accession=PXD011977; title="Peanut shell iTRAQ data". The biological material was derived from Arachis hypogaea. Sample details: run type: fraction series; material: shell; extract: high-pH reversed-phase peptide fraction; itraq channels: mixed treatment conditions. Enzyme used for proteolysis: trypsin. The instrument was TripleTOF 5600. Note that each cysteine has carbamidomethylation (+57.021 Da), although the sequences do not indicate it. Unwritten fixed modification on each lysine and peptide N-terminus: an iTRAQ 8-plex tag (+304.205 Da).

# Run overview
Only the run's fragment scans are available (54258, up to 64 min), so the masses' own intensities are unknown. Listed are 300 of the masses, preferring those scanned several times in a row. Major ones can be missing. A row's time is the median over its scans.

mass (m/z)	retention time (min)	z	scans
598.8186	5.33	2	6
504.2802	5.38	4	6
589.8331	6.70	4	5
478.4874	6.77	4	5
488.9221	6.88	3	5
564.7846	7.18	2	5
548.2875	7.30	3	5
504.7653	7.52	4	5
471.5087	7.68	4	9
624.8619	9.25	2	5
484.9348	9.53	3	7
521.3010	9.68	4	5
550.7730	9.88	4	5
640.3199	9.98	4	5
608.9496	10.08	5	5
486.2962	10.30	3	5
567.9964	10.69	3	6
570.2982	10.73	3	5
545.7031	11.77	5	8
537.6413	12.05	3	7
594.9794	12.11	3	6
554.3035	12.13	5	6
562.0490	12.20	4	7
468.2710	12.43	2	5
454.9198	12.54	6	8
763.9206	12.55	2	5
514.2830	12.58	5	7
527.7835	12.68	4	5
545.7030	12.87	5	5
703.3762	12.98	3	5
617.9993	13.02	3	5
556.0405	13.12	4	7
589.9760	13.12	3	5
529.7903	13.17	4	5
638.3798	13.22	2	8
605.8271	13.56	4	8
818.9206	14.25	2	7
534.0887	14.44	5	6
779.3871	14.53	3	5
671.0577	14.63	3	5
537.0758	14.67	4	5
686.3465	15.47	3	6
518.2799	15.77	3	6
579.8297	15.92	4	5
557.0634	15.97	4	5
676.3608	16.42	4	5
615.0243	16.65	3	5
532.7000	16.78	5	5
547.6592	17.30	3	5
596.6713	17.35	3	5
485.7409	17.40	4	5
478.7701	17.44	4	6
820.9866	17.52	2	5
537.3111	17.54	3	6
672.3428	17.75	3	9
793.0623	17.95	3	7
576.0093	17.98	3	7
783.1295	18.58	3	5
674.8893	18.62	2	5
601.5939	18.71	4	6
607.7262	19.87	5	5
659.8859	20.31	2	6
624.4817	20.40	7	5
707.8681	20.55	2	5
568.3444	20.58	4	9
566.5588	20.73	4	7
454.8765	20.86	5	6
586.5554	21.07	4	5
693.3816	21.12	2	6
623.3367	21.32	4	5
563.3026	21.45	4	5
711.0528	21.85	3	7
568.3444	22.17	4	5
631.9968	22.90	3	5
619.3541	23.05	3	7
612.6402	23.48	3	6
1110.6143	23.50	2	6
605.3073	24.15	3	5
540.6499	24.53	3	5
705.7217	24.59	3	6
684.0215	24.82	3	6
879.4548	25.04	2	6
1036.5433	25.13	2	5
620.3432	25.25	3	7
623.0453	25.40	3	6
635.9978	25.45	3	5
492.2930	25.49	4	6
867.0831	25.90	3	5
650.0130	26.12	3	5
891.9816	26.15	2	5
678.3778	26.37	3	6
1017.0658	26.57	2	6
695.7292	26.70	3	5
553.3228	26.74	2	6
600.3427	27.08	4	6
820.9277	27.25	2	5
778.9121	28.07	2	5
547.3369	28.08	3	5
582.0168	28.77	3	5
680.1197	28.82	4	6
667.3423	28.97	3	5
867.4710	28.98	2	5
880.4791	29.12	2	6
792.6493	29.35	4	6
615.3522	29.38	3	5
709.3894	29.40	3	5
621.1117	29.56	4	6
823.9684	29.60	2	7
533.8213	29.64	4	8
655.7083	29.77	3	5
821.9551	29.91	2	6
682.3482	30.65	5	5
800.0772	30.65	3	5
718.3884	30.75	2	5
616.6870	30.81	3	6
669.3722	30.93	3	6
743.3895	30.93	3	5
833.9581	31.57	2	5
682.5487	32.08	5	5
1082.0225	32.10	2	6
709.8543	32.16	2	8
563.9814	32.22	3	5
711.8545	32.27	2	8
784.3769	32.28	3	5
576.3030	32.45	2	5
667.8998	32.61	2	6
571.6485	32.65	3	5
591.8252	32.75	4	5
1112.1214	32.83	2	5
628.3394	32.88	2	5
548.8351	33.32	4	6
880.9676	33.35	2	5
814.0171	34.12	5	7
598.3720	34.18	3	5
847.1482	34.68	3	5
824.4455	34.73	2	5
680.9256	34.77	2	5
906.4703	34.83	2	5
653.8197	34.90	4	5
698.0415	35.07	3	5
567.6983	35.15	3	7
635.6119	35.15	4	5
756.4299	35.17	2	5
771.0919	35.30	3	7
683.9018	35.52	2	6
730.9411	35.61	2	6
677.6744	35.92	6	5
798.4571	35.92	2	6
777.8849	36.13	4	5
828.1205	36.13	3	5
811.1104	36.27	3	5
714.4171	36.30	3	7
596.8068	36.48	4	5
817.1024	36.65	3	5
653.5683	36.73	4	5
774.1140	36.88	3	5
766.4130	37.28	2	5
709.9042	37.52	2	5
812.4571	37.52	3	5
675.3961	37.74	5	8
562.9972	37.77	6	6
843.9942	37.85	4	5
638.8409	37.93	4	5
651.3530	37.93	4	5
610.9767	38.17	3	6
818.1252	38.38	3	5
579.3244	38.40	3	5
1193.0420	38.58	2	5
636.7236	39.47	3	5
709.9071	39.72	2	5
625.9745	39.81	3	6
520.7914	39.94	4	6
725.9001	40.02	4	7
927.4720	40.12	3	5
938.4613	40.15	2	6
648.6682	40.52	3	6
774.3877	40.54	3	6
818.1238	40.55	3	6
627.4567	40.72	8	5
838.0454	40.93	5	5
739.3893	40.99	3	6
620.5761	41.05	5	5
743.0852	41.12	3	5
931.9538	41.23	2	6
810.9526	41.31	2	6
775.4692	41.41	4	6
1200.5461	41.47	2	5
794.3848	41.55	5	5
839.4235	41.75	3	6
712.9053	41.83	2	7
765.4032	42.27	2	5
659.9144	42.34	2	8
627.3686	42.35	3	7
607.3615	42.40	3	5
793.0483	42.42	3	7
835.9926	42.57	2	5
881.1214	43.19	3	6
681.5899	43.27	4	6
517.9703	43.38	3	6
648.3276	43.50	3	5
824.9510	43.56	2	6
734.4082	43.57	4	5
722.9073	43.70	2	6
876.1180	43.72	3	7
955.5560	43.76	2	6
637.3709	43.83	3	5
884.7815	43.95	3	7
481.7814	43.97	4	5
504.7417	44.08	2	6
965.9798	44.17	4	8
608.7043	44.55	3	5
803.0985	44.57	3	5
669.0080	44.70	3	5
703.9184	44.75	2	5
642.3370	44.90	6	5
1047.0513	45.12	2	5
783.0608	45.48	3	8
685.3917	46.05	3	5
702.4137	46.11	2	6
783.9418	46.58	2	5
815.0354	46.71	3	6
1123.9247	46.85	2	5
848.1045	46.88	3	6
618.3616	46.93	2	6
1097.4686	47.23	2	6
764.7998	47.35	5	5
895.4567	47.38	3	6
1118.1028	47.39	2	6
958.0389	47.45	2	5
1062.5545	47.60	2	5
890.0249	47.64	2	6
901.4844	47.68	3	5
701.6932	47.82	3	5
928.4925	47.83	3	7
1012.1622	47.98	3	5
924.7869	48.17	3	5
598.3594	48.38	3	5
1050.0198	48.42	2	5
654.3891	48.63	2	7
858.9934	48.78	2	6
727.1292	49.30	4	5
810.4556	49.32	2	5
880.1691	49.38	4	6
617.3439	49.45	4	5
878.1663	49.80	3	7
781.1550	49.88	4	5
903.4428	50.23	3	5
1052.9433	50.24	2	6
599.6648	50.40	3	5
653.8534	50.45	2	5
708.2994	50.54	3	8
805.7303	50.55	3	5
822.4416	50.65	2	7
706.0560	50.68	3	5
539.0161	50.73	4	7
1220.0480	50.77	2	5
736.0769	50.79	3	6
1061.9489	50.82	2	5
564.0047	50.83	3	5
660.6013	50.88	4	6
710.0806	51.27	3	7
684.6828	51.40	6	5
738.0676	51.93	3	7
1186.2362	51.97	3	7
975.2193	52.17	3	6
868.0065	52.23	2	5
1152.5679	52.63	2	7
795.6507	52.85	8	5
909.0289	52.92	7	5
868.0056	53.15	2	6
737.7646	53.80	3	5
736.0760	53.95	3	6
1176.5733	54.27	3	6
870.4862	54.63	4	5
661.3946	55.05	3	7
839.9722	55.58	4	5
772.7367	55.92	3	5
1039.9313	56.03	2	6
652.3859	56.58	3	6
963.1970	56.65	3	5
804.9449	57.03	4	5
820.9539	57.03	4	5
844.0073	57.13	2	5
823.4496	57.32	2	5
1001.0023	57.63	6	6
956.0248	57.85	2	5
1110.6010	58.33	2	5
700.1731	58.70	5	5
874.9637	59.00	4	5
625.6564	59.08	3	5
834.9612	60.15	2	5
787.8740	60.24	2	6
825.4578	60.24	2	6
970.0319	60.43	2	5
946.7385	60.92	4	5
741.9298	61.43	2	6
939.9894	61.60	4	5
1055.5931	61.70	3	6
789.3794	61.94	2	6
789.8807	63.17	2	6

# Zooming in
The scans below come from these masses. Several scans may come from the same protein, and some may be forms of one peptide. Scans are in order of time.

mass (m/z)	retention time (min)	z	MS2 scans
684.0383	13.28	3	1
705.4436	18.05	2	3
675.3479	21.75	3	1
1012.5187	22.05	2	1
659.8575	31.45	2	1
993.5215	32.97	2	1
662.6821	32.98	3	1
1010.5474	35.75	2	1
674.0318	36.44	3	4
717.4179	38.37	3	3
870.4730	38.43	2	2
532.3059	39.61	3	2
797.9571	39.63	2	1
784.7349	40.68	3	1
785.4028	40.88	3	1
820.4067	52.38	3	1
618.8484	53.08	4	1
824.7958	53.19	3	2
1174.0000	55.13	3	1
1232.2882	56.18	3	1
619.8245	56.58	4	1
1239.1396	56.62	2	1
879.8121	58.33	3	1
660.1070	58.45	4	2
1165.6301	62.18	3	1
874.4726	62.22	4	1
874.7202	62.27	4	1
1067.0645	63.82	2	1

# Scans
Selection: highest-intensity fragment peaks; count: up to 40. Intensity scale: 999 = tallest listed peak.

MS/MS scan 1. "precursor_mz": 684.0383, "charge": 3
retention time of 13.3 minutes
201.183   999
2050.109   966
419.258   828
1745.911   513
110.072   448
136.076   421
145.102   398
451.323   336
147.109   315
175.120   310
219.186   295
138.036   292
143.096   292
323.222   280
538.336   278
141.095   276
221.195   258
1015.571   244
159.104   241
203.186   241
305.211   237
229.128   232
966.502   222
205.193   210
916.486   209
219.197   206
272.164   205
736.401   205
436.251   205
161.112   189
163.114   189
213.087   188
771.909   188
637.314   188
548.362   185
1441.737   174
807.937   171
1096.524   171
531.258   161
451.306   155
Top hit: MSKEETVEYVAR
Confidence in the match: highly likely, 90%
Annotated peaks:
201.183   999 unknown
2050.109   966 prec
419.258   828 unknown
1745.911   513 unknown
110.072   448 unknown
136.076   421 imm(Y)
145.102   398 unknown
451.323   336 unknown
147.109   315 unknown
175.120   310 y1
219.186   295 unknown
138.036   292 unknown
143.096   292 unknown
323.222   280 unknown
538.336   278 unknown
141.095   276 unknown
221.195   258 unknown
1015.571   244 unknown
159.104   241 unknown
203.186   241 unknown
305.211   237 intact tag
229.128   232 y2-NH3
966.502   222 y8
205.193   210 unknown
916.486   209 unknown
219.197   206 unknown
272.164   205 unknown
736.401   205 y6
436.251   205 b1
161.112   189 unknown
163.114   189 unknown
213.087   188 unknown
771.909   188 b8(2+)
637.314   188 unknown
548.362   185 unknown
1441.737   174 unknown
807.937   171 y11(2+)
1096.524   171 unknown
531.258   161 unknown
451.306   155 unknown

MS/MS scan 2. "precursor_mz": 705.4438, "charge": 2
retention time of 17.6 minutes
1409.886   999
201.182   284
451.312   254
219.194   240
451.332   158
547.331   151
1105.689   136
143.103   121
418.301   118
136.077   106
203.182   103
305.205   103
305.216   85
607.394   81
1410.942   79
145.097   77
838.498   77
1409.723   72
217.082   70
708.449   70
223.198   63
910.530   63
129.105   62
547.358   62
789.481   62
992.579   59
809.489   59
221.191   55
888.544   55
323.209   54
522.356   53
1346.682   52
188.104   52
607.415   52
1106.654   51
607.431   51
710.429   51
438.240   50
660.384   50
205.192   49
Top hit: IELIDAK
Confidence in the match: less likely, 35%
Other candidates: LEIEVAK, less likely, 10%; LELEVAK, less likely, 10%
Annotated peaks for the first candidate:
1409.886   999 unknown
201.182   284 unknown
451.312   254 y1
219.194   240 unknown
451.332   158 unknown
547.331   151 b2
1105.689   136 unknown
143.103   121 unknown
418.301   118 b1
136.077   106 unknown
203.182   103 unknown
305.205   103 unknown
305.216   85 unknown
607.394   81 unknown
1410.942   79 unknown
145.097   77 unknown
838.498   77 unknown
1409.723   72 unknown
217.082   70 unknown
708.449   70 unknown
223.198   63 unknown
910.530   63 unknown
129.105   62 unknown
547.358   62 unknown
789.481   62 unknown
992.579   59 y6
809.489   59 unknown
221.191   55 unknown
888.544   55 b5
323.209   54 unknown
522.356   53 y2
1346.682   52 unknown
188.104   52 unknown
607.415   52 unknown
1106.654   51 unknown
607.431   51 unknown
710.429   51 unknown
438.240   50 unknown
660.384   50 unknown
205.192   49 unknown

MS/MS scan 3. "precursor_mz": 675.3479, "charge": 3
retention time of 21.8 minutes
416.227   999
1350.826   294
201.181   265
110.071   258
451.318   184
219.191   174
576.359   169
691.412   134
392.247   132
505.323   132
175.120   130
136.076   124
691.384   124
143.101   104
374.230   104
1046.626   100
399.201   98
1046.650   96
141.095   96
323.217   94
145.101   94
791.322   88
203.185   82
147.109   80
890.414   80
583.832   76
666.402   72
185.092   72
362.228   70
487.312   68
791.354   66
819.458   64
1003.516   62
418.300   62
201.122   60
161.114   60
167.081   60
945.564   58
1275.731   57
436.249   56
Top hit: SIADQTTLVEMDPGSR
Confidence in the match: almost certain, 99%
Annotated peaks:
416.227   999 y4
1350.826   294 unknown
201.181   265 unknown
110.071   258 unknown
451.318   184 unknown
219.191   174 unknown
576.359   169 b3
691.412   134 unknown
392.247   132 b1
505.323   132 b2
175.120   130 y1
136.076   124 unknown
691.384   124 b4
143.101   104 unknown
374.230   104 unknown
1046.626   100 unknown
399.201   98 y4-NH3
1046.650   96 unknown
141.095   96 unknown
323.217   94 unknown
145.101   94 unknown
791.322   88 y7
203.185   82 unknown
147.109   80 unknown
890.414   80 y8
583.832   76 unknown
666.402   72 unknown
185.092   72 unknown
362.228   70 unknown
487.312   68 b2-H2O
791.354   66 unknown
819.458   64 b5
1003.516   62 b7-H2O
418.300   62 unknown
201.122   60 unknown
161.114   60 unknown
167.081   60 unknown
945.564   58 unknown
1275.731   57 unknown
436.249   56 unknown

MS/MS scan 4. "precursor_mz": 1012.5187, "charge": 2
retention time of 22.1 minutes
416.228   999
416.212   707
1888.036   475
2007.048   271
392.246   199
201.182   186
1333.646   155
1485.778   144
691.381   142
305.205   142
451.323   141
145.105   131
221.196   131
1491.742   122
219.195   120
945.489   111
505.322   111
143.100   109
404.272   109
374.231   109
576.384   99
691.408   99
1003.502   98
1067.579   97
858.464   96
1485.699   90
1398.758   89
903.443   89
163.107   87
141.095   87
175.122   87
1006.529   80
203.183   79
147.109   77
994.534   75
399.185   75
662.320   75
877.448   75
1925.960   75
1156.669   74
The same neutral mass as scan 3, in a different charge state and at about the same time. The peaks in common include that scan's b1, b2, b4, y1 and y4.
Top hit: SIADQTTLVEMDPGSR
Confidence in the match: highly likely, 90%
Annotated peaks:
416.228   999 y4
416.212   707 unknown
1888.036   475 unknown
2007.048   271 unknown
392.246   199 b1
201.182   186 unknown
1333.646   155 y12
1485.778   144 unknown
691.381   142 b4
305.205   142 unknown
451.323   141 unknown
145.105   131 unknown
221.196   131 unknown
1491.742   122 unknown
219.195   120 unknown
945.489   111 unknown
505.322   111 b2
143.100   109 unknown
404.272   109 unknown
374.231   109 unknown
576.384   99 unknown
691.408   99 unknown
1003.502   98 y9
1067.579   97 unknown
858.464   96 unknown
1485.699   90 unknown
1398.758   89 unknown
903.443   89 unknown
163.107   87 unknown
141.095   87 unknown
175.122   87 y1
1006.529   80 unknown
203.183   79 unknown
147.109   77 unknown
994.534   75 unknown
399.185   75 unknown
662.320   75 unknown
877.448   75 unknown
1925.960   75 unknown
1156.669   74 unknown

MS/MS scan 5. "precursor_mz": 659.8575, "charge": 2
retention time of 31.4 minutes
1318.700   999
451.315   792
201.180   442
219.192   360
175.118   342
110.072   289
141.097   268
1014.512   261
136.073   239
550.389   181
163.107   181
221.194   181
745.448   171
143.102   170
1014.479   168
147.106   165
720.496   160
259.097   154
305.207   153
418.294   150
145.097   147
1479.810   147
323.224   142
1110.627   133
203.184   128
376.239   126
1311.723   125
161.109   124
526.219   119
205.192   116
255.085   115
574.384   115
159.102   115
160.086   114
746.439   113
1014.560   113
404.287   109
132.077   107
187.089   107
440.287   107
Top hit: FLWETYR
Confidence in the match: about even, 60%
Annotated peaks:
1318.700   999 unknown
451.315   792 unknown
201.180   442 unknown
219.192   360 unknown
175.118   342 y1
110.072   289 unknown
141.097   268 unknown
1014.512   261 unknown
136.073   239 unknown
550.389   181 unknown
163.107   181 unknown
221.194   181 unknown
745.448   171 unknown
143.102   170 unknown
1014.479   168 unknown
147.106   165 unknown
720.496   160 unknown
259.097   154 unknown
305.207   153 unknown
418.294   150 unknown
145.097   147 unknown
1479.810   147 unknown
323.224   142 unknown
1110.627   133 unknown
203.184   128 unknown
376.239   126 unknown
1311.723   125 unknown
161.109   124 unknown
526.219   119 unknown
205.192   116 unknown
255.085   115 unknown
574.384   115 unknown
159.102   115 unknown
160.086   114 unknown
746.439   113 unknown
1014.560   113 unknown
404.287   109 unknown
132.077   107 unknown
187.089   107 unknown
440.287   107 unknown

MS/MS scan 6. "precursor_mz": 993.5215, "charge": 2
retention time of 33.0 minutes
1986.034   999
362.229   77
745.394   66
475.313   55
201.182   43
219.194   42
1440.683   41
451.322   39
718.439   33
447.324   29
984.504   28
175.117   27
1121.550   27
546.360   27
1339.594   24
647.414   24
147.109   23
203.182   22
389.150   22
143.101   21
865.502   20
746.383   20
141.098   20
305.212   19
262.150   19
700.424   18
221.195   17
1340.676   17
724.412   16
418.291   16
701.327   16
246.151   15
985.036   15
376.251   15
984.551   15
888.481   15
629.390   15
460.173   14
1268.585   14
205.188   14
Top hit: GLATAFFNDNNASLAR
Confidence in the match: almost certain, 99%
Annotated peaks:
1986.034   999 prec
362.229   77 b1
745.394   66 y7
475.313   55 b2
201.182   43 unknown
219.194   42 unknown
1440.683   41 y13
451.322   39 unknown
718.439   33 b5
447.324   29 a2
984.504   28 prec-H2O(2+)
175.117   27 y1
1121.550   27 y10
546.360   27 b3
1339.594   24 unknown
647.414   24 b4
147.109   23 unknown
203.182   22 unknown
389.150   22 unknown
143.101   21 unknown
865.502   20 b6
746.383   20 unknown
141.098   20 unknown
305.212   19 intact tag
262.150   19 unknown
700.424   18 b5-H2O
221.195   17 unknown
1340.676   17 unknown
724.412   16 unknown
418.291   16 unknown
701.327   16 unknown
246.151   15 y2
985.036   15 unknown
376.251   15 unknown
984.551   15 unknown
888.481   15 unknown
629.390   15 b4-H2O
460.173   14 unknown
1268.585   14 y11
205.188   14 unknown

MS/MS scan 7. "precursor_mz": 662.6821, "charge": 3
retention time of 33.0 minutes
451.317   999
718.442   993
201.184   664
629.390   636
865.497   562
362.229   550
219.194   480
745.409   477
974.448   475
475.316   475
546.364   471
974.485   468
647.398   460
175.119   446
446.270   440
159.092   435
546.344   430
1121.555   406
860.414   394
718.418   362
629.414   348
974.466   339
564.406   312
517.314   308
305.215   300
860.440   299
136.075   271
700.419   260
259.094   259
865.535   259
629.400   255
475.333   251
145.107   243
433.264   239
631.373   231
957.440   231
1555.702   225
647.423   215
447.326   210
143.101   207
The same neutral mass as scan 6, at another charge and at about the same time. The peaks in common include that scan's b1, b2, b3, b5, b6, y1, y7 and y10.
Top hit: GLATAFFNDNNASLAR
Confidence in the match: almost certain, 99%
Annotated peaks:
451.317   999 unknown
718.442   993 b5
201.184   664 unknown
629.390   636 b4-H2O
865.497   562 b6
362.229   550 b1
219.194   480 unknown
745.409   477 y7
974.448   475 unknown
475.316   475 b2
546.364   471 b3
974.485   468 unknown
647.398   460 b4
175.119   446 y1
446.270   440 y4
159.092   435 unknown
546.344   430 unknown
1121.555   406 y10
860.414   394 y8
718.418   362 unknown
629.414   348 unknown
974.466   339 y9
564.406   312 unknown
517.314   308 y5
305.215   300 intact tag
860.440   299 unknown
136.075   271 unknown
700.419   260 b5-H2O
259.094   259 unknown
865.535   259 unknown
629.400   255 unknown
475.333   251 unknown
145.107   243 unknown
433.264   239 unknown
631.373   231 unknown
957.440   231 y9-NH3
1555.702   225 unknown
647.423   215 unknown
447.326   210 a2
143.101   207 unknown

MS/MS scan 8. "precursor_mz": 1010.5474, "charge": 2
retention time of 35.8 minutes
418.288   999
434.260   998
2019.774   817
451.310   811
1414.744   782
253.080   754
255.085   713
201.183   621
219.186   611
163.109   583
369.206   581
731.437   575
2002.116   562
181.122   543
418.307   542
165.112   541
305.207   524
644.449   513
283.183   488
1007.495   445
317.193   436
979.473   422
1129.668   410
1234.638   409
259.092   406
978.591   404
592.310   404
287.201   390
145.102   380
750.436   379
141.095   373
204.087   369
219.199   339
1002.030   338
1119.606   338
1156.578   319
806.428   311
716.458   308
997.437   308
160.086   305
Top hit: ETTIEQLNVELEAAR
Confidence in the match: about even, 60%
Annotated peaks:
418.288   999 unknown
434.260   998 b1
2019.774   817 unknown
451.310   811 unknown
1414.744   782 unknown
253.080   754 unknown
255.085   713 unknown
201.183   621 unknown
219.186   611 unknown
163.109   583 unknown
369.206   581 unknown
731.437   575 b4-H2O
2002.116   562 unknown
181.122   543 unknown
418.307   542 unknown
165.112   541 unknown
305.207   524 unknown
644.449   513 unknown
283.183   488 unknown
1007.495   445 unknown
317.193   436 y3
979.473   422 unknown
1129.668   410 unknown
1234.638   409 unknown
259.092   406 unknown
978.591   404 unknown
592.310   404 unknown
287.201   390 unknown
145.102   380 unknown
750.436   379 unknown
141.095   373 unknown
204.087   369 unknown
219.199   339 unknown
1002.030   338 prec-NH3(2+)
1119.606   338 b7
1156.578   319 unknown
806.428   311 unknown
716.458   308 unknown
997.437   308 unknown
160.086   305 unknown

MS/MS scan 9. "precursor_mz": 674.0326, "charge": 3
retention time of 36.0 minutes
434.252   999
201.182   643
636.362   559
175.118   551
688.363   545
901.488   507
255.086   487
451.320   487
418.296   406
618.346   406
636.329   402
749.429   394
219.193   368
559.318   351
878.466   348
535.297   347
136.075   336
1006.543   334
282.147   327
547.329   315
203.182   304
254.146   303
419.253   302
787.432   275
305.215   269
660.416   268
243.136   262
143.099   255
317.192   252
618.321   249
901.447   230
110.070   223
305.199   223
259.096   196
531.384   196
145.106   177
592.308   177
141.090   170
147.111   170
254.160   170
Top hit: ETTIEQLNVELEAAR
Confidence in the match: almost certain, 99%
Annotated peaks:
434.252   999 b1
201.182   643 unknown
636.362   559 b3
175.118   551 y1
688.363   545 y6
901.488   507 y8
255.086   487 unknown
451.320   487 unknown
418.296   406 unknown
618.346   406 b3-H2O
636.329   402 y11(2+)
749.429   394 b4
219.193   368 unknown
559.318   351 y5
878.466   348 b5
535.297   347 b2
136.075   336 unknown
1006.543   334 b6
282.147   327 unknown
547.329   315 unknown
203.182   304 unknown
254.146   303 unknown
419.253   302 unknown
787.432   275 y7
305.215   269 unknown
660.416   268 unknown
243.136   262 unknown
143.099   255 unknown
317.192   252 y3
618.321   249 unknown
901.447   230 unknown
110.070   223 unknown
305.199   223 unknown
259.096   196 unknown
531.384   196 unknown
145.106   177 unknown
592.308   177 unknown
141.090   170 unknown
147.111   170 unknown
254.160   170 unknown

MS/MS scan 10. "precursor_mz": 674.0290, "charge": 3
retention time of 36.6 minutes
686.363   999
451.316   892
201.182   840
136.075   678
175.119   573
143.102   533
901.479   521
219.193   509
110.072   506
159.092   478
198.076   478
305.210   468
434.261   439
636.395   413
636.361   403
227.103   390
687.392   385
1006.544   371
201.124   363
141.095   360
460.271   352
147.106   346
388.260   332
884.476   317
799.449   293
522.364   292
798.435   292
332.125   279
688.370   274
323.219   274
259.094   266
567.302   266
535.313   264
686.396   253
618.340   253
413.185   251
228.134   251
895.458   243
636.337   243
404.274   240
The same precursor as scan 9. The peaks in common include that scan's b1, b3, b6, y1, y6, y8 and y11(2+).
Top hit: ETTIEQLNVELEAAR
Confidence in the match: almost certain, 99%
Annotated peaks:
686.363   999 unknown
451.316   892 unknown
201.182   840 unknown
136.075   678 unknown
175.119   573 y1
143.102   533 unknown
901.479   521 y8
219.193   509 unknown
110.072   506 unknown
159.092   478 unknown
198.076   478 unknown
305.210   468 unknown
434.261   439 b1
636.395   413 unknown
636.361   403 b3
227.103   390 unknown
687.392   385 unknown
1006.544   371 b6
201.124   363 unknown
141.095   360 unknown
460.271   352 unknown
147.106   346 unknown
388.260   332 unknown
884.476   317 unknown
799.449   293 unknown
522.364   292 unknown
798.435   292 unknown
332.125   279 unknown
688.370   274 y6
323.219   274 unknown
259.094   266 unknown
567.302   266 unknown
535.313   264 b2
686.396   253 unknown
618.340   253 b3-H2O
413.185   251 unknown
228.134   251 unknown
895.458   243 unknown
636.337   243 y11(2+)
404.274   240 unknown

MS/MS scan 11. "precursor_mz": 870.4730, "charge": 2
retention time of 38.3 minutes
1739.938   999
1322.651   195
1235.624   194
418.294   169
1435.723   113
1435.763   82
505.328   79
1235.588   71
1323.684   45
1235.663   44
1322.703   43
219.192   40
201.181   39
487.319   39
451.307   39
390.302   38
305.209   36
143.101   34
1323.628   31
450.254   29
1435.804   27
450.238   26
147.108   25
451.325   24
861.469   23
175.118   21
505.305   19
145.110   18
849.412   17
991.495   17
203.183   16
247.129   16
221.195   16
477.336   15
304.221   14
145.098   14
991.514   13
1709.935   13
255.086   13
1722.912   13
Top hit: LSPFAAAAQEAGFR
Confidence in the match: highly likely, 90%
Annotated peaks:
1739.938   999 prec
1322.651   195 y13
1235.624   194 y12
418.294   169 b1
1435.723   113 unknown
1435.763   82 unknown
505.328   79 b2
1235.588   71 unknown
1323.684   45 unknown
1235.663   44 unknown
1322.703   43 unknown
219.192   40 unknown
201.181   39 unknown
487.319   39 b2-H2O
451.307   39 unknown
390.302   38 a1
305.209   36 unknown
143.101   34 unknown
1323.628   31 unknown
450.254   29 unknown
1435.804   27 unknown
450.238   26 y4
147.108   25 unknown
451.325   24 unknown
861.469   23 prec-H2O(2+)
175.118   21 y1
505.305   19 unknown
145.110   18 unknown
849.412   17 y8
991.495   17 y10
203.183   16 unknown
247.129   16 unknown
221.195   16 unknown
477.336   15 a2
304.221   14 unknown
145.098   14 unknown
991.514   13 unknown
1709.935   13 unknown
255.086   13 unknown
1722.912   13 unknown

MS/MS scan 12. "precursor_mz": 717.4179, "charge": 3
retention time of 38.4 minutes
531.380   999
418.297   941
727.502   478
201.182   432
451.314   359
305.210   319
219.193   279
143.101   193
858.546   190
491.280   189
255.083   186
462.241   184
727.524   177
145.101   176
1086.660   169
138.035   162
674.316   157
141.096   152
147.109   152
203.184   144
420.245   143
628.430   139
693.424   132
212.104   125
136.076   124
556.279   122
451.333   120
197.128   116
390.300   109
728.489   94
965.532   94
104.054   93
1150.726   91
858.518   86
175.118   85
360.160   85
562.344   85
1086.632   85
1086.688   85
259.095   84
Top hit: ILPVMLDVGTNNQK
Confidence in the match: almost certain, 99%
Annotated peaks:
531.380   999 b2
418.297   941 b1
727.502   478 b4
201.182   432 unknown
451.314   359 y1
305.210   319 intact tag
219.193   279 unknown
143.101   193 unknown
858.546   190 b5
491.280   189 unknown
255.083   186 unknown
462.241   184 unknown
727.524   177 unknown
145.101   176 unknown
1086.660   169 b7
138.035   162 unknown
674.316   157 unknown
141.096   152 unknown
147.109   152 unknown
203.184   144 unknown
420.245   143 unknown
628.430   139 b3
693.424   132 y3
212.104   125 unknown
136.076   124 unknown
556.279   122 int(PVMLD)
451.333   120 unknown
197.128   116 int(PV)
390.300   109 a1
728.489   94 unknown
965.532   94 y6
104.054   93 imm(M)
1150.726   91 unknown
858.518   86 unknown
175.118   85 unknown
360.160   85 int(MLD)
562.344   85 y2-NH3
1086.632   85 unknown
1086.688   85 unknown
259.095   84 unknown

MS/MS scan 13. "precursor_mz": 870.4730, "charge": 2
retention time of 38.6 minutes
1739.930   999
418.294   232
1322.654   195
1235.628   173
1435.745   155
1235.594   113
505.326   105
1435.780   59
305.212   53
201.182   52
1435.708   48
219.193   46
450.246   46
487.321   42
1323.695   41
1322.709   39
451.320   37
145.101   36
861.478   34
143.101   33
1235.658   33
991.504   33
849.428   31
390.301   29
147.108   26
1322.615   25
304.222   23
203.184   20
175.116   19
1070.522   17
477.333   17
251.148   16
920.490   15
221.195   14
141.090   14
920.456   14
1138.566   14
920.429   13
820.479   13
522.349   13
Same precursor as scan 11 and at about the same time. Shared peaks include that scan's b1, b2, y1, y4, y8, y10, y12 and y13.
Top hit: LSPFAAAAQEAGFR
Confidence in the match: almost certain, 99%
Annotated peaks:
1739.930   999 prec
418.294   232 b1
1322.654   195 y13
1235.628   173 y12
1435.745   155 unknown
1235.594   113 unknown
505.326   105 b2
1435.780   59 unknown
305.212   53 intact tag
201.182   52 unknown
1435.708   48 unknown
219.193   46 unknown
450.246   46 y4
487.321   42 b2-H2O
1323.695   41 unknown
1322.709   39 unknown
451.320   37 unknown
145.101   36 unknown
861.478   34 prec-H2O(2+)
143.101   33 unknown
1235.658   33 unknown
991.504   33 y10
849.428   31 y8
390.301   29 a1
147.108   26 unknown
1322.615   25 unknown
304.222   23 unknown
203.184   20 unknown
175.116   19 y1
1070.522   17 unknown
477.333   17 a2
251.148   16 unknown
920.490   15 unknown
221.195   14 unknown
141.090   14 unknown
920.456   14 y9
1138.566   14 y11
920.429   13 unknown
820.479   13 b5
522.349   13 unknown

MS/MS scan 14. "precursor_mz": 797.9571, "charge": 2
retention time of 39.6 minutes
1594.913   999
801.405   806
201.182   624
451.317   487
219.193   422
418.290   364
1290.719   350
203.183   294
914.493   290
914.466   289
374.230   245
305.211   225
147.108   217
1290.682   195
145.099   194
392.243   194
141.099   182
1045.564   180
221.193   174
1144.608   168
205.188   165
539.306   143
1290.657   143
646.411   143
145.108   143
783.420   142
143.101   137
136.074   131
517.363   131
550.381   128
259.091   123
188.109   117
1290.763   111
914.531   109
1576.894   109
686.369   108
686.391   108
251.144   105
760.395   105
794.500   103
Top hit: SFFDLMVK
Confidence in the match: almost certain, 99%
Annotated peaks:
1594.913   999 prec
801.405   806 b4
201.182   624 unknown
451.317   487 y1
219.193   422 unknown
418.290   364 unknown
1290.719   350 unknown
203.183   294 unknown
914.493   290 b5
914.466   289 unknown
374.230   245 unknown
305.211   225 intact tag
147.108   217 unknown
1290.682   195 unknown
145.099   194 unknown
392.243   194 b1
141.099   182 unknown
1045.564   180 unknown
221.193   174 unknown
1144.608   168 b7
205.188   165 unknown
539.306   143 b2
1290.657   143 unknown
646.411   143 unknown
145.108   143 unknown
783.420   142 unknown
143.101   137 unknown
136.074   131 unknown
517.363   131 unknown
550.381   128 y2
259.091   123 unknown
188.109   117 unknown
1290.763   111 unknown
914.531   109 unknown
1576.894   109 unknown
686.369   108 unknown
686.391   108 b3
251.144   105 unknown
760.395   105 unknown
794.500   103 y4

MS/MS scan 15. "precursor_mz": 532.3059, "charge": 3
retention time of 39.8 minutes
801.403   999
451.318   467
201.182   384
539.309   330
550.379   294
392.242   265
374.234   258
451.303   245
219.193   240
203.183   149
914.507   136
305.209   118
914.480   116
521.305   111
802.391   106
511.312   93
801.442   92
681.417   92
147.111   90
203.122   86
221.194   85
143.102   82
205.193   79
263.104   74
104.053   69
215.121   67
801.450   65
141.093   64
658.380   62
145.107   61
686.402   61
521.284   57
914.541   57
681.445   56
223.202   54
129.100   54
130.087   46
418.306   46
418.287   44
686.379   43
The same neutral mass as scan 14, in a different charge state and at about the same time. The peaks in common include scan 14's b1, b2, b3, b4, b5, y1 and y2.
Top hit: SFFDLMVK
Confidence in the match: almost certain, 99%
Annotated peaks:
801.403   999 b4
451.318   467 y1
201.182   384 unknown
539.309   330 b2
550.379   294 y2
392.242   265 b1
374.234   258 unknown
451.303   245 unknown
219.193   240 unknown
203.183   149 unknown
914.507   136 unknown
305.209   118 intact tag
914.480   116 b5
521.305   111 b2-H2O
802.391   106 unknown
511.312   93 a2
801.442   92 unknown
681.417   92 y3
147.111   90 unknown
203.122   86 unknown
221.194   85 unknown
143.102   82 unknown
205.193   79 unknown
263.104   74 unknown
104.053   69 imm(M)
215.121   67 unknown
801.450   65 unknown
141.093   64 unknown
658.380   62 a3
145.107   61 unknown
686.402   61 unknown
521.284   57 unknown
914.541   57 unknown
681.445   56 unknown
223.202   54 unknown
129.100   54 unknown
130.087   46 unknown
418.306   46 unknown
418.287   44 unknown
686.379   43 b3

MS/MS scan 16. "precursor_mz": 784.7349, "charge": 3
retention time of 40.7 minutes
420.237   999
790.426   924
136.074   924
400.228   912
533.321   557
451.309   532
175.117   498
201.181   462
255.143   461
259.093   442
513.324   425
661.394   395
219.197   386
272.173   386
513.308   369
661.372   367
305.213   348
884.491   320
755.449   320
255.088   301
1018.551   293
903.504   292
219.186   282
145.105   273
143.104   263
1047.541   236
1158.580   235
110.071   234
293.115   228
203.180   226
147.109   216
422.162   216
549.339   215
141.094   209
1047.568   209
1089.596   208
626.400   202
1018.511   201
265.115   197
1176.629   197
Top hit: DLQELDASEYEEILGAPR
Confidence in the match: almost certain, 99%
Annotated peaks:
420.237   999 b1
790.426   924 b4
136.074   924 imm(Y)
400.228   912 y4
533.321   557 b2
451.309   532 unknown
175.117   498 y1
201.181   462 unknown
255.143   461 y2-NH3
259.093   442 int(EE)
513.324   425 unknown
661.394   395 unknown
219.197   386 unknown
272.173   386 y2
513.308   369 y5
661.372   367 b3
305.213   348 intact tag
884.491   320 y8
755.449   320 y7
255.088   301 unknown
1018.551   293 b6
903.504   292 b5
219.186   282 unknown
145.105   273 unknown
143.104   263 unknown
1047.541   236 y9
1158.580   235 b8-H2O
110.071   234 unknown
293.115   228 unknown
203.180   226 unknown
147.109   216 unknown
422.162   216 unknown
549.339   215 unknown
141.094   209 unknown
1047.568   209 unknown
1089.596   208 unknown
626.400   202 y6
1018.511   201 unknown
265.115   197 unknown
1176.629   197 unknown

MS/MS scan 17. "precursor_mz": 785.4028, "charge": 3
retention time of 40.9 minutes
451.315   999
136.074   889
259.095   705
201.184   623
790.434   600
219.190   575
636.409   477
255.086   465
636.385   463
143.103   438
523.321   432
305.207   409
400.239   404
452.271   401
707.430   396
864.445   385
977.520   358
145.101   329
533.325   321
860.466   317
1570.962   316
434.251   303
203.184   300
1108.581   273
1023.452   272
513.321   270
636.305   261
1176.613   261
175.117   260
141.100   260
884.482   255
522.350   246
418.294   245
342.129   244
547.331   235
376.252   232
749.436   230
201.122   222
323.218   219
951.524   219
Top hit: DLQELDASEYEEILGAPR via the M+2 peak
Confidence in the match: more likely than not, 75%
Annotated peaks:
451.315   999 unknown
136.074   889 imm(Y)
259.095   705 unknown
201.184   623 unknown
790.434   600 b4
219.190   575 unknown
636.409   477 unknown
255.086   465 unknown
636.385   463 unknown
143.103   438 unknown
523.321   432 unknown
305.207   409 unknown
400.239   404 unknown
452.271   401 unknown
707.430   396 unknown
864.445   385 unknown
977.520   358 unknown
145.101   329 unknown
533.325   321 b2
860.466   317 unknown
1570.962   316 unknown
434.251   303 unknown
203.184   300 unknown
1108.581   273 unknown
1023.452   272 unknown
513.321   270 y5
636.305   261 unknown
1176.613   261 b8
175.117   260 y1
141.100   260 unknown
884.482   255 y8
522.350   246 unknown
418.294   245 unknown
342.129   244 unknown
547.331   235 unknown
376.252   232 unknown
749.436   230 unknown
201.122   222 unknown
323.218   219 unknown
951.524   219 unknown

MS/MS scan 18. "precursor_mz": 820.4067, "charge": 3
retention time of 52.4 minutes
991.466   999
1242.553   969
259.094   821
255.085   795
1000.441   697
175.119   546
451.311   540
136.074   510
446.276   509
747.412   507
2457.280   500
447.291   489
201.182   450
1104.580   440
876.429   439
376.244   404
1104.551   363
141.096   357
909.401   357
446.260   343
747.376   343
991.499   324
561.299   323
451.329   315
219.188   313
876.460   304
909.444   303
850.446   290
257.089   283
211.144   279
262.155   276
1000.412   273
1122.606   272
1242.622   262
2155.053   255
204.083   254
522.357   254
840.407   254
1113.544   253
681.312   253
Top hit: AAYDDCLELLDESVDAISR
Confidence in the match: almost certain, 99%
Annotated peaks:
991.466   999 y9
1242.553   969 b8
259.094   821 unknown
255.085   795 unknown
1000.441   697 b6
175.119   546 y1
451.311   540 unknown
136.074   510 imm(Y)
446.276   509 y4
747.412   507 y7
2457.280   500 unknown
447.291   489 b2
201.182   450 unknown
1104.580   440 unknown
876.429   439 y8
376.244   404 b1
1104.551   363 y10
141.096   357 unknown
909.401   357 unknown
446.260   343 unknown
747.376   343 unknown
991.499   324 unknown
561.299   323 y5
451.329   315 unknown
219.188   313 unknown
876.460   304 unknown
909.444   303 unknown
850.446   290 unknown
257.089   283 unknown
211.144   279 unknown
262.155   276 y2
1000.412   273 unknown
1122.606   272 unknown
1242.622   262 unknown
2155.053   255 unknown
204.083   254 unknown
522.357   254 unknown
840.407   254 b5
1113.544   253 unknown
681.312   253 unknown

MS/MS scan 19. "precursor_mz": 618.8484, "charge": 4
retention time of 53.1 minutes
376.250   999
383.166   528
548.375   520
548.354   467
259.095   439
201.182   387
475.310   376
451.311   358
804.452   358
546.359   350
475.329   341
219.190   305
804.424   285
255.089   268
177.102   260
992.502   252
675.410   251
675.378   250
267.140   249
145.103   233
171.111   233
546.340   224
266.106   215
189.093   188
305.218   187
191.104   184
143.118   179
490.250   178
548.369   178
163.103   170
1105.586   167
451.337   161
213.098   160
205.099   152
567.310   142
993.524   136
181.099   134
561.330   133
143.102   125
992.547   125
Top hit: AVAEEMGIGFLGIGFQPK
Confidence in the match: almost certain, 99%
Annotated peaks:
376.250   999 b1
383.166   528 unknown
548.375   520 unknown
548.354   467 unknown
259.095   439 unknown
201.182   387 unknown
475.310   376 b2
451.311   358 y1
804.452   358 b5
546.359   350 b3
475.329   341 unknown
219.190   305 unknown
804.424   285 unknown
255.089   268 unknown
177.102   260 unknown
992.502   252 b7
675.410   251 b4
675.378   250 unknown
267.140   249 unknown
145.103   233 unknown
171.111   233 unknown
546.340   224 unknown
266.106   215 unknown
189.093   188 unknown
305.218   187 unknown
191.104   184 unknown
143.118   179 unknown
490.250   178 unknown
548.369   178 y2
163.103   170 unknown
1105.586   167 b8
451.337   161 unknown
213.098   160 unknown
205.099   152 unknown
567.310   142 unknown
993.524   136 unknown
181.099   134 unknown
561.330   133 unknown
143.102   125 unknown
992.547   125 unknown

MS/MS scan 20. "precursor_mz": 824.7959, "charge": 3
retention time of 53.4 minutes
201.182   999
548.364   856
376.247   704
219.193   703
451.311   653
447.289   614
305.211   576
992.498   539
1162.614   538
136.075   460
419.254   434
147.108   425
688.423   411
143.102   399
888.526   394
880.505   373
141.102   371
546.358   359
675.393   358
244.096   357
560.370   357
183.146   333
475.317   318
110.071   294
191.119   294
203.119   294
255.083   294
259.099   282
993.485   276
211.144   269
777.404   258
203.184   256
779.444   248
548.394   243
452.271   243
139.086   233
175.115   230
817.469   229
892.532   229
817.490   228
Same neutral mass as scan 19, at another charge and at about the same time. Shared peaks include scan 19's b1, b2, b3, b7, y1 and y2.
Top hit: AVAEEMGIGFLGIGFQPK
Confidence in the match: almost certain, 99%
Annotated peaks:
201.182   999 unknown
548.364   856 y2
376.247   704 b1
219.193   703 unknown
451.311   653 y1
447.289   614 unknown
305.211   576 intact tag
992.498   539 b7
1162.614   538 b9
136.075   460 unknown
419.254   434 unknown
147.108   425 unknown
688.423   411 unknown
143.102   399 unknown
888.526   394 unknown
880.505   373 y5
141.102   371 unknown
546.358   359 b3
675.393   358 b4
244.096   357 unknown
560.370   357 unknown
183.146   333 unknown
475.317   318 b2
110.071   294 unknown
191.119   294 unknown
203.119   294 unknown
255.083   294 unknown
259.099   282 unknown
993.485   276 unknown
211.144   269 unknown
777.404   258 unknown
203.184   256 unknown
779.444   248 unknown
548.394   243 unknown
452.271   243 unknown
139.086   233 unknown
175.115   230 unknown
817.469   229 unknown
892.532   229 unknown
817.490   228 unknown

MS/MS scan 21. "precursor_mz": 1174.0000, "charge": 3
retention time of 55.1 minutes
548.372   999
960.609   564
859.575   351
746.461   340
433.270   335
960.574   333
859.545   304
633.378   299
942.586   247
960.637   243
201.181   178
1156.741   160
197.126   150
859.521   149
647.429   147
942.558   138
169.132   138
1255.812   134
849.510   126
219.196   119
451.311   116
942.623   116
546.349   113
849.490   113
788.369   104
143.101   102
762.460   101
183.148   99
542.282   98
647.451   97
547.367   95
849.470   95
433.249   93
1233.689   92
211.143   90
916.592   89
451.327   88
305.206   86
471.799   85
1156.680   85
Top hit: QISLLTPVVVDTTPLGSNFGDVISDVPK
Confidence in the match: almost certain, 99%
Annotated peaks:
548.372   999 y2
960.609   564 b6
859.575   351 unknown
746.461   340 b4
433.270   335 b1
960.574   333 unknown
859.545   304 b5
633.378   299 b3
942.586   247 b6-H2O
960.637   243 unknown
201.181   178 unknown
1156.741   160 b8
197.126   150 int(PV)
859.521   149 unknown
647.429   147 y3
942.558   138 unknown
169.132   138 int(PV-CO)
1255.812   134 b9
849.510   126 unknown
219.196   119 unknown
451.311   116 y1
942.623   116 unknown
546.349   113 b2
849.490   113 y5
788.369   104 unknown
143.101   102 unknown
762.460   101 y4
183.148   99 int(PL-CO)
542.282   98 unknown
647.451   97 unknown
547.367   95 unknown
849.470   95 unknown
433.249   93 unknown
1233.689   92 y9
211.143   90 int(PL)
916.592   89 unknown
451.327   88 unknown
305.206   86 unknown
471.799   85 unknown
1156.680   85 unknown

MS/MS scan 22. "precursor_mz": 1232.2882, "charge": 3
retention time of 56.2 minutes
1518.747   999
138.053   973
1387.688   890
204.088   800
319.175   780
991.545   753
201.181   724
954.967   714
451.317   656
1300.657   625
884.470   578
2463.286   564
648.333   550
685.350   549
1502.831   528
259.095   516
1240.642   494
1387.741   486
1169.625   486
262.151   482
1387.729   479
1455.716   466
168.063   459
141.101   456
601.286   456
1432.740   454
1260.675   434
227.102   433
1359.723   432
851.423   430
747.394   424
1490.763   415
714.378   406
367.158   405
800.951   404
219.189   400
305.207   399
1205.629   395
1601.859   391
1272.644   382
Top hit: DKGEMMSMIYNWPAPEVDMIVLTDGSR via the M+1 peak
Confidence in the match: highly likely, 85%
Annotated peaks:
1518.747   999 b8
138.053   973 unknown
1387.688   890 unknown
204.088   800 unknown
319.175   780 y3
991.545   753 unknown
201.181   724 unknown
954.967   714 b11(2+)
451.317   656 unknown
1300.657   625 unknown
884.470   578 unknown
2463.286   564 unknown
648.333   550 y6
685.350   549 b7-H2O(2+)
1502.831   528 unknown
259.095   516 unknown
1240.642   494 unknown
1387.741   486 unknown
1169.625   486 b5
262.151   482 y2
1387.729   479 b7
1455.716   466 unknown
168.063   459 unknown
141.101   456 unknown
601.286   456 unknown
1432.740   454 unknown
1260.675   434 unknown
227.102   433 unknown
1359.723   432 a7
851.423   430 unknown
747.394   424 y7
1490.763   415 a8
714.378   406 unknown
367.158   405 unknown
800.951   404 unknown
219.189   400 unknown
305.207   399 unknown
1205.629   395 y11
1601.859   391 unknown
1272.644   382 unknown

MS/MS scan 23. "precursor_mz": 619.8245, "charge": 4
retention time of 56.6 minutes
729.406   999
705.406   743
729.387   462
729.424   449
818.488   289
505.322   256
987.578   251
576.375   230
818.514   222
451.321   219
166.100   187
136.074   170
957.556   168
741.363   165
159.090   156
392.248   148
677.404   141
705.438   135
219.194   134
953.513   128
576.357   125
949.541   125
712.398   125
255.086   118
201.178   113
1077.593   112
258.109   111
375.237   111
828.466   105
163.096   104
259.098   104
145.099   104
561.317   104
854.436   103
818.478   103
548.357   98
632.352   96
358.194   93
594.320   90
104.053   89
Top hit: SLAELMQEANQEVPAWLSR
Confidence in the match: almost certain, 99%
Annotated peaks:
729.406   999 y6
705.406   743 b4
729.387   462 unknown
729.424   449 unknown
818.488   289 b5
505.322   256 b2
987.578   251 unknown
576.375   230 unknown
818.514   222 unknown
451.321   219 unknown
166.100   187 unknown
136.074   170 unknown
957.556   168 unknown
741.363   165 unknown
159.090   156 imm(W)
392.248   148 b1
677.404   141 unknown
705.438   135 unknown
219.194   134 unknown
953.513   128 unknown
576.357   125 b3
949.541   125 b6
712.398   125 unknown
255.086   118 unknown
201.178   113 unknown
1077.593   112 b7
258.109   111 int(QE)
375.237   111 y3
828.466   105 y7
163.096   104 unknown
259.098   104 unknown
145.099   104 unknown
561.317   104 y4
854.436   103 unknown
818.478   103 unknown
548.357   98 unknown
632.352   96 y5
358.194   93 unknown
594.320   90 unknown
104.053   89 imm(M)

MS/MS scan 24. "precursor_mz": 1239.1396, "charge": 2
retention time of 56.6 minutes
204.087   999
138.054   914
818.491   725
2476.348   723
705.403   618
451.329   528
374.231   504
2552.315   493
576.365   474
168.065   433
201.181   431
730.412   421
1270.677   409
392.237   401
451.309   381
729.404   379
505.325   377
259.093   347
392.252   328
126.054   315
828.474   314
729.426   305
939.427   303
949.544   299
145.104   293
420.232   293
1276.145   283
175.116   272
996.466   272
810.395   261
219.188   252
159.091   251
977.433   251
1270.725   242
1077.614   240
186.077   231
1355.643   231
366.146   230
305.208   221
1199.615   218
Top hit: SLAELMQEANQEVPAWLSR via the M+1 peak
Confidence in the match: highly likely, 90%
Other candidates: SLAELMQ[Deamidated]EANQEVPAWLSR, less likely, 5%
Deamidation and a 13C precursor both add about 1 Da.
Annotated peaks for the first candidate:
204.087   999 unknown
138.054   914 unknown
818.491   725 b5
2476.348   723 unknown
705.403   618 b4
451.329   528 unknown
374.231   504 unknown
2552.315   493 unknown
576.365   474 b3
168.065   433 unknown
201.181   431 unknown
730.412   421 y6 M+1
1270.677   409 y11
392.237   401 unknown
451.309   381 unknown
729.404   379 y6
505.325   377 b2
259.093   347 unknown
392.252   328 b1
126.054   315 unknown
828.474   314 y7
729.426   305 unknown
939.427   303 unknown
949.544   299 b6
145.104   293 unknown
420.232   293 unknown
1276.145   283 unknown
175.116   272 y1
996.466   272 unknown
810.395   261 unknown
219.188   252 unknown
159.091   251 imm(W)
977.433   251 unknown
1270.725   242 unknown
1077.614   240 unknown
186.077   231 unknown
1355.643   231 unknown
366.146   230 unknown
305.208   221 unknown
1199.615   218 y10

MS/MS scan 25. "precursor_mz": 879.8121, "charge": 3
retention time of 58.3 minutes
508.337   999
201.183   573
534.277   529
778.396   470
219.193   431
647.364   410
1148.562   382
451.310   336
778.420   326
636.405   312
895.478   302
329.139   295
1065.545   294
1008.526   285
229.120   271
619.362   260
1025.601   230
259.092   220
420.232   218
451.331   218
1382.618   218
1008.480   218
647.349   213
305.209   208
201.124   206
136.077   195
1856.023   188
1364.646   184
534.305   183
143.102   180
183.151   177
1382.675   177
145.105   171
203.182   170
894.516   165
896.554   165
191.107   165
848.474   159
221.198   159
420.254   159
Top hit: NDLMTEGTFSLVEFLQGK
Confidence in the match: almost certain, 99%
Annotated peaks:
508.337   999 y2
201.183   573 unknown
534.277   529 b2
778.396   470 b4
219.193   431 unknown
647.364   410 b3
1148.562   382 b8-H2O
451.310   336 y1
778.420   326 unknown
636.405   312 y3
895.478   302 unknown
329.139   295 unknown
1065.545   294 unknown
1008.526   285 unknown
229.120   271 unknown
619.362   260 a3
1025.601   230 y6
259.092   220 unknown
420.232   218 unknown
451.331   218 unknown
1382.618   218 unknown
1008.480   218 b6
647.349   213 unknown
305.209   208 intact tag
201.124   206 int(SL)
136.077   195 unknown
1856.023   188 unknown
1364.646   184 unknown
534.305   183 unknown
143.102   180 unknown
183.151   177 unknown
1382.675   177 b10-H2O
145.105   171 unknown
203.182   170 unknown
894.516   165 unknown
896.554   165 y5
191.107   165 unknown
848.474   159 unknown
221.198   159 unknown
420.254   159 unknown

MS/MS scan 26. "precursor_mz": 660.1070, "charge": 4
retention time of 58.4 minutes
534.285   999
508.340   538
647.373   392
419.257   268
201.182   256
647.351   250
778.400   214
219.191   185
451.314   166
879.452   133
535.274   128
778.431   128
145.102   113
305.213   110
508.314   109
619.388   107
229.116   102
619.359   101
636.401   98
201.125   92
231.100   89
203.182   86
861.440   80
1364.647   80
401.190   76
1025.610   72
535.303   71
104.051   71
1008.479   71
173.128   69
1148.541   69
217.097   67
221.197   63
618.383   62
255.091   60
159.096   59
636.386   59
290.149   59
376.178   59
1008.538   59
Same neutral mass as scan 25, at another charge and at about the same time. Shared peaks include that scan's b2, b3, b4, b6, y1, y2, y3 and y6.
Top hit: NDLMTEGTFSLVEFLQGK
Confidence in the match: almost certain, 99%
Annotated peaks:
534.285   999 b2
508.340   538 y2
647.373   392 b3
419.257   268 b1
201.182   256 unknown
647.351   250 unknown
778.400   214 b4
219.191   185 unknown
451.314   166 y1
879.452   133 b5
535.274   128 unknown
778.431   128 y11-NH3(2+)
145.102   113 unknown
305.213   110 intact tag
508.314   109 unknown
619.388   107 y8(2+)
229.116   102 unknown
619.359   101 a3
636.401   98 y3
201.125   92 int(SL)
231.100   89 int(TE)
203.182   86 unknown
861.440   80 b5-H2O
1364.647   80 unknown
401.190   76 unknown
1025.610   72 y6
535.303   71 unknown
104.051   71 imm(M)
1008.479   71 b6
173.128   69 int(SL-CO)
1148.541   69 b8-H2O
217.097   67 unknown
221.197   63 unknown
618.383   62 unknown
255.091   60 unknown
159.096   59 unknown
636.386   59 unknown
290.149   59 unknown
376.178   59 unknown
1008.538   59 unknown

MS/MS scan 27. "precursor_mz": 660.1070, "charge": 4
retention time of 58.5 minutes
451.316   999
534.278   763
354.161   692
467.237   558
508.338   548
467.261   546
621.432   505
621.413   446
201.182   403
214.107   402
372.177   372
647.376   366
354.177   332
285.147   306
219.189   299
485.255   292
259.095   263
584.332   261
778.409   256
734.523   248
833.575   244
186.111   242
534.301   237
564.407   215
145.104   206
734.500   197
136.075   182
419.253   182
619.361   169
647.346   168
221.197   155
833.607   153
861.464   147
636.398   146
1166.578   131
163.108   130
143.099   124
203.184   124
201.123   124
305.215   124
The same precursor as scan 26 and at about the same time. The peaks in common include that scan's b1, b2, b3, b4, y1, y2 and y3.
Top hit: NDLMTEGTFSLVEFLQGK
Confidence in the match: highly likely, 90%
Annotated peaks:
451.316   999 y1
534.278   763 b2
354.161   692 unknown
467.237   558 unknown
508.338   548 y2
467.261   546 unknown
621.432   505 unknown
621.413   446 unknown
201.182   403 unknown
214.107   402 unknown
372.177   372 unknown
647.376   366 b3
354.177   332 unknown
285.147   306 unknown
219.189   299 unknown
485.255   292 unknown
259.095   263 unknown
584.332   261 unknown
778.409   256 b4
734.523   248 unknown
833.575   244 unknown
186.111   242 unknown
534.301   237 unknown
564.407   215 unknown
145.104   206 unknown
734.500   197 unknown
136.075   182 unknown
419.253   182 b1
619.361   169 a3
647.346   168 unknown
221.197   155 unknown
833.607   153 unknown
861.464   147 unknown
636.398   146 y3
1166.578   131 b8
163.108   130 unknown
143.099   124 unknown
203.184   124 unknown
201.123   124 unknown
305.215   124 unknown

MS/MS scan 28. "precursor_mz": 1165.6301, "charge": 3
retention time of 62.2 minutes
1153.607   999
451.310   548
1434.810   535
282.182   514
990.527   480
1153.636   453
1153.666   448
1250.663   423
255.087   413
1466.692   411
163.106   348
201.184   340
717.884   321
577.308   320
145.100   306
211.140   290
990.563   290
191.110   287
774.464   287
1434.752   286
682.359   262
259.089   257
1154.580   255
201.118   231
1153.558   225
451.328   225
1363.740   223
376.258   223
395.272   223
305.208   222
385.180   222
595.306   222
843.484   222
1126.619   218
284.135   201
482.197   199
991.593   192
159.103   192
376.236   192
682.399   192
Top hit: AIVDASEYPLAIILVGVGDGPWEDMQK
Confidence in the match: highly likely, 90%
Annotated peaks:
1153.607   999 b8
451.310   548 y1
1434.810   535 unknown
282.182   514 int(PLA)
990.527   480 b7
1153.636   453 unknown
1153.666   448 unknown
1250.663   423 b9
255.087   413 unknown
1466.692   411 y10
163.106   348 unknown
201.184   340 unknown
717.884   321 unknown
577.308   320 unknown
145.100   306 unknown
211.140   290 unknown
990.563   290 unknown
191.110   287 unknown
774.464   287 b5
1434.752   286 b11
682.359   262 unknown
259.089   257 unknown
1154.580   255 unknown
201.118   231 unknown
1153.558   225 unknown
451.328   225 unknown
1363.740   223 b10
376.258   223 unknown
395.272   223 unknown
305.208   222 unknown
385.180   222 unknown
595.306   222 unknown
843.484   222 b6-H2O
1126.619   218 unknown
284.135   201 unknown
482.197   199 unknown
991.593   192 unknown
159.103   192 unknown
376.236   192 unknown
682.399   192 unknown

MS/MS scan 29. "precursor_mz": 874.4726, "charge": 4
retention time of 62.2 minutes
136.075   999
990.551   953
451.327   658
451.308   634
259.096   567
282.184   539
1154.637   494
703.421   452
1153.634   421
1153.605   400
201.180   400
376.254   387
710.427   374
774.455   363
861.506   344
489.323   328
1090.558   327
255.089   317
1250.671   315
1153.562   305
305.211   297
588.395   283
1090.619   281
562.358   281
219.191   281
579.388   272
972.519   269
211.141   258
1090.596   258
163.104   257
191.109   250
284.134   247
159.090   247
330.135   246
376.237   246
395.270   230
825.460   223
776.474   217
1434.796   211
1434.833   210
Same neutral mass as scan 28, in a different charge state and at about the same time. Shared peaks include that scan's b5, b8 and b9.
Top hit: AIVDASEYPLAIILVGVGDGPWEDMQK
Confidence in the match: highly likely, 90%
Annotated peaks:
136.075   999 imm(Y)
990.551   953 b7
451.327   658 y1
451.308   634 unknown
259.096   567 unknown
282.184   539 int(PLA)
1154.637   494 unknown
703.421   452 b4
1153.634   421 unknown
1153.605   400 b8
201.180   400 unknown
376.254   387 b1
710.427   374 y3
774.455   363 b5
861.506   344 b6
489.323   328 unknown
1090.558   327 unknown
255.089   317 unknown
1250.671   315 b9
1153.562   305 unknown
305.211   297 unknown
588.395   283 b3
1090.619   281 unknown
562.358   281 y2-NH3
219.191   281 unknown
579.388   272 y2
972.519   269 b7-H2O
211.141   258 unknown
1090.596   258 unknown
163.104   257 unknown
191.109   250 unknown
284.134   247 unknown
159.090   247 imm(W)
330.135   246 unknown
376.237   246 unknown
395.270   230 int(PLAI)
825.460   223 y4
776.474   217 unknown
1434.796   211 b11
1434.833   210 unknown

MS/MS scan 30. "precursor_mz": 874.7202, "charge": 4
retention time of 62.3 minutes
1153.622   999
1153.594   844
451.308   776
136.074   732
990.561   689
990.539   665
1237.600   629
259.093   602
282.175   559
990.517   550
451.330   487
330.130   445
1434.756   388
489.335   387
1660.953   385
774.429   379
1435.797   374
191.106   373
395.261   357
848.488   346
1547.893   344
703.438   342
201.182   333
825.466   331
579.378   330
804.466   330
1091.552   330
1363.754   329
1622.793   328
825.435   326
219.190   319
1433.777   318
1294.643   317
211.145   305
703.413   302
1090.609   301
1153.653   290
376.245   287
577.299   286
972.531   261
Top hit: AIVDASEYPLAIILVGVGDGPWEDMQK via the M+1 peak
Confidence in the match: almost certain, 99%
Annotated peaks:
1153.622   999 unknown
1153.594   844 b8
451.308   776 unknown
136.074   732 imm(Y)
990.561   689 unknown
990.539   665 b7
1237.600   629 y7
259.093   602 unknown
282.175   559 unknown
990.517   550 unknown
451.330   487 unknown
330.130   445 unknown
1434.756   388 b11
489.335   387 b2
1660.953   385 b13
774.429   379 unknown
1435.797   374 unknown
191.106   373 unknown
395.261   357 unknown
848.488   346 unknown
1547.893   344 unknown
703.438   342 b4
201.182   333 unknown
825.466   331 unknown
579.378   330 y2
804.466   330 unknown
1091.552   330 unknown
1363.754   329 b10
1622.793   328 y12
825.435   326 y4
219.190   319 unknown
1433.777   318 unknown
1294.643   317 y8
211.145   305 unknown
703.413   302 unknown
1090.609   301 unknown
1153.653   290 unknown
376.245   287 b1
577.299   286 unknown
972.531   261 b7-H2O

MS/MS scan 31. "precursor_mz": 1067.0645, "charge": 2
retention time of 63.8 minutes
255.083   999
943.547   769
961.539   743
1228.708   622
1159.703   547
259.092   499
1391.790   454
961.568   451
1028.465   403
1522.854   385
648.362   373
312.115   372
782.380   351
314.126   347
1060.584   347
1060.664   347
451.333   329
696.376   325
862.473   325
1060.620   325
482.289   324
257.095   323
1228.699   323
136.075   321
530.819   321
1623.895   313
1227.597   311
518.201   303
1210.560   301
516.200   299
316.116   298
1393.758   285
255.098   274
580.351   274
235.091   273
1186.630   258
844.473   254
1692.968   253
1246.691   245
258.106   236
Top hit: LDDITVVVSYITSSTSE
Confidence in the match: almost certain, 99%
Annotated peaks:
255.083   999 unknown
943.547   769 b6-H2O
961.539   743 b6
1228.708   622 b9-H2O
1159.703   547 b8
259.092   499 unknown
1391.790   454 b10-H2O
961.568   451 unknown
1028.465   403 unknown
1522.854   385 b11
648.362   373 b3
312.115   372 unknown
782.380   351 unknown
314.126   347 unknown
1060.584   347 unknown
1060.664   347 unknown
451.333   329 unknown
696.376   325 unknown
862.473   325 b5
1060.620   325 b7
482.289   324 unknown
257.095   323 unknown
1228.699   323 unknown
136.075   321 imm(Y)
530.819   321 unknown
1623.895   313 b12
1227.597   311 unknown
518.201   303 unknown
1210.560   301 unknown
516.200   299 unknown
316.116   298 unknown
1393.758   285 unknown
255.098   274 unknown
580.351   274 unknown
235.091   273 y2
1186.630   258 unknown
844.473   254 b5-H2O
1692.968   253 b13-H2O
1246.691   245 b9
258.106   236 unknown

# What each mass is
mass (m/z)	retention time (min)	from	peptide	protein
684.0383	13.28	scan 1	MSKEETVEYVAR	Malic enzyme (A0A445ADN6)
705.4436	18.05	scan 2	IELIDAK (only a guess)	-
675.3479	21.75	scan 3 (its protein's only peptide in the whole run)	SIADQTTLVEMDPGSR	Peroxidase (A0A445E0U7) (rests on one peptide)
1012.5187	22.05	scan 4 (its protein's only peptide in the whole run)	SIADQTTLVEMDPGSR	Peroxidase (A0A445E0U7) (rests on one peptide)
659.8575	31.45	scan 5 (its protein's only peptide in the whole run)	FLWETYR (uncertain)	Eukaryotic translation initiation factor 3 subunit A (A0A444YMJ1), if the peptide is right (rests on one peptide)
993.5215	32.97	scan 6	GLATAFFNDNNASLAR	RNA helicase (A0A445DKD8)
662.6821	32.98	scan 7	GLATAFFNDNNASLAR	RNA helicase (A0A445DKD8)
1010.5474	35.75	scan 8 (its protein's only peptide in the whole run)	ETTIEQLNVELEAAR (uncertain)	WEB family protein (A0A445A763), if the peptide is right (rests on one peptide)
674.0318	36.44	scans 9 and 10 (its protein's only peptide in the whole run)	ETTIEQLNVELEAAR	WEB family protein (A0A445A763) (rests on one peptide)
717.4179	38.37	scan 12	ILPVMLDVGTNNQK	Malic enzyme (A0A445ADN6)
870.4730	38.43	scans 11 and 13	LSPFAAAAQEAGFR	Protein phosphatase (A0A444Z9R9)
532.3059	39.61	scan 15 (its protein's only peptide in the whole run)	SFFDLMVK	Pentatricopeptide repeat-containing protein (A0A445BSL7) (rests on one peptide)
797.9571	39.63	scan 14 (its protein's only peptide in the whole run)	SFFDLMVK	Pentatricopeptide repeat-containing protein (A0A445BSL7) (rests on one peptide)
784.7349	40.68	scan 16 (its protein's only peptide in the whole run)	DLQELDASEYEEILGAPR	Bicarbonate transporter-like transmembrane domain-containing protein (A0A444XY00) (rests on one peptide)
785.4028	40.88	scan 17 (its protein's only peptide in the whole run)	DLQELDASEYEEILGAPR via the M+2 peak (uncertain)	Bicarbonate transporter-like transmembrane domain-containing protein (A0A444XY00), if the peptide is right (rests on one peptide)
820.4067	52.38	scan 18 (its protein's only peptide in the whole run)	AAYDDCLELLDESVDAISR	Pectinesterase (A0A445CB12) (rests on one peptide)
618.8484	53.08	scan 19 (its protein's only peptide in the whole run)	AVAEEMGIGFLGIGFQPK	Glutamate--cysteine ligase, chloroplastic (A0A445DTW0) (rests on one peptide)
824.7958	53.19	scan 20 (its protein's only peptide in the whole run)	AVAEEMGIGFLGIGFQPK	Glutamate--cysteine ligase, chloroplastic (A0A445DTW0) (rests on one peptide)
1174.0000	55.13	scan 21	QISLLTPVVVDTTPLGSNFGDVISDVPK	Neutral ceramidase (A0A445C2T4)
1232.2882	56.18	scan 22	DKGEMMSMIYNWPAPEVDMIVLTDGSR via the M+1 peak	Malic enzyme (A0A445ADN6)
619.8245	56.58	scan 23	SLAELMQEANQEVPAWLSR	RNA helicase (A0A445DKD8)
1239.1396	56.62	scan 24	SLAELMQEANQEVPAWLSR via the M+1 peak	RNA helicase (A0A445DKD8)
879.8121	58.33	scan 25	NDLMTEGTFSLVEFLQGK	Neutral ceramidase (A0A445C2T4)
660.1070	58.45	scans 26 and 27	NDLMTEGTFSLVEFLQGK	Neutral ceramidase (A0A445C2T4)
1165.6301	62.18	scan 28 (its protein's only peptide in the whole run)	AIVDASEYPLAIILVGVGDGPWEDMQK	RING-type domain-containing protein (A0A445EX43) (rests on one peptide)
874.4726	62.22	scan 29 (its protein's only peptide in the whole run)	AIVDASEYPLAIILVGVGDGPWEDMQK	RING-type domain-containing protein (A0A445EX43) (rests on one peptide)
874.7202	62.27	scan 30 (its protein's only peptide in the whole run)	AIVDASEYPLAIILVGVGDGPWEDMQK via the M+1 peak	RING-type domain-containing protein (A0A445EX43) (rests on one peptide)
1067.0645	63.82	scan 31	LDDITVVVSYITSSTSE	Protein phosphatase (A0A444Z9R9)

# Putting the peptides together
- Scans 1, 12 and 22: 3 peptides of Malic enzyme (Ahy_B02g058031, A0A445ADN6). These scans cover residues 157-183, 216-229 and 579-590 of its 604 residues.
- Scans 6, 7, 23 and 24: 2 peptides of RNA helicase (Ahy_A04g021429, A0A445DKD8). These scans cover residues 509-543 of its 605 residues.
- Scans 11, 13 and 31: 2 peptides of Protein phosphatase (Ahy_B05g079402, A0A444Z9R9). These scans cover residues 393-406 and 412-428 of its 428 residues.
- Scans 21, 25, 26 and 27: 2 peptides of Neutral ceramidase (Ahy_A07g031091, A0A445C2T4). These scans cover residues 636-663 and 684-701 of its 774 residues.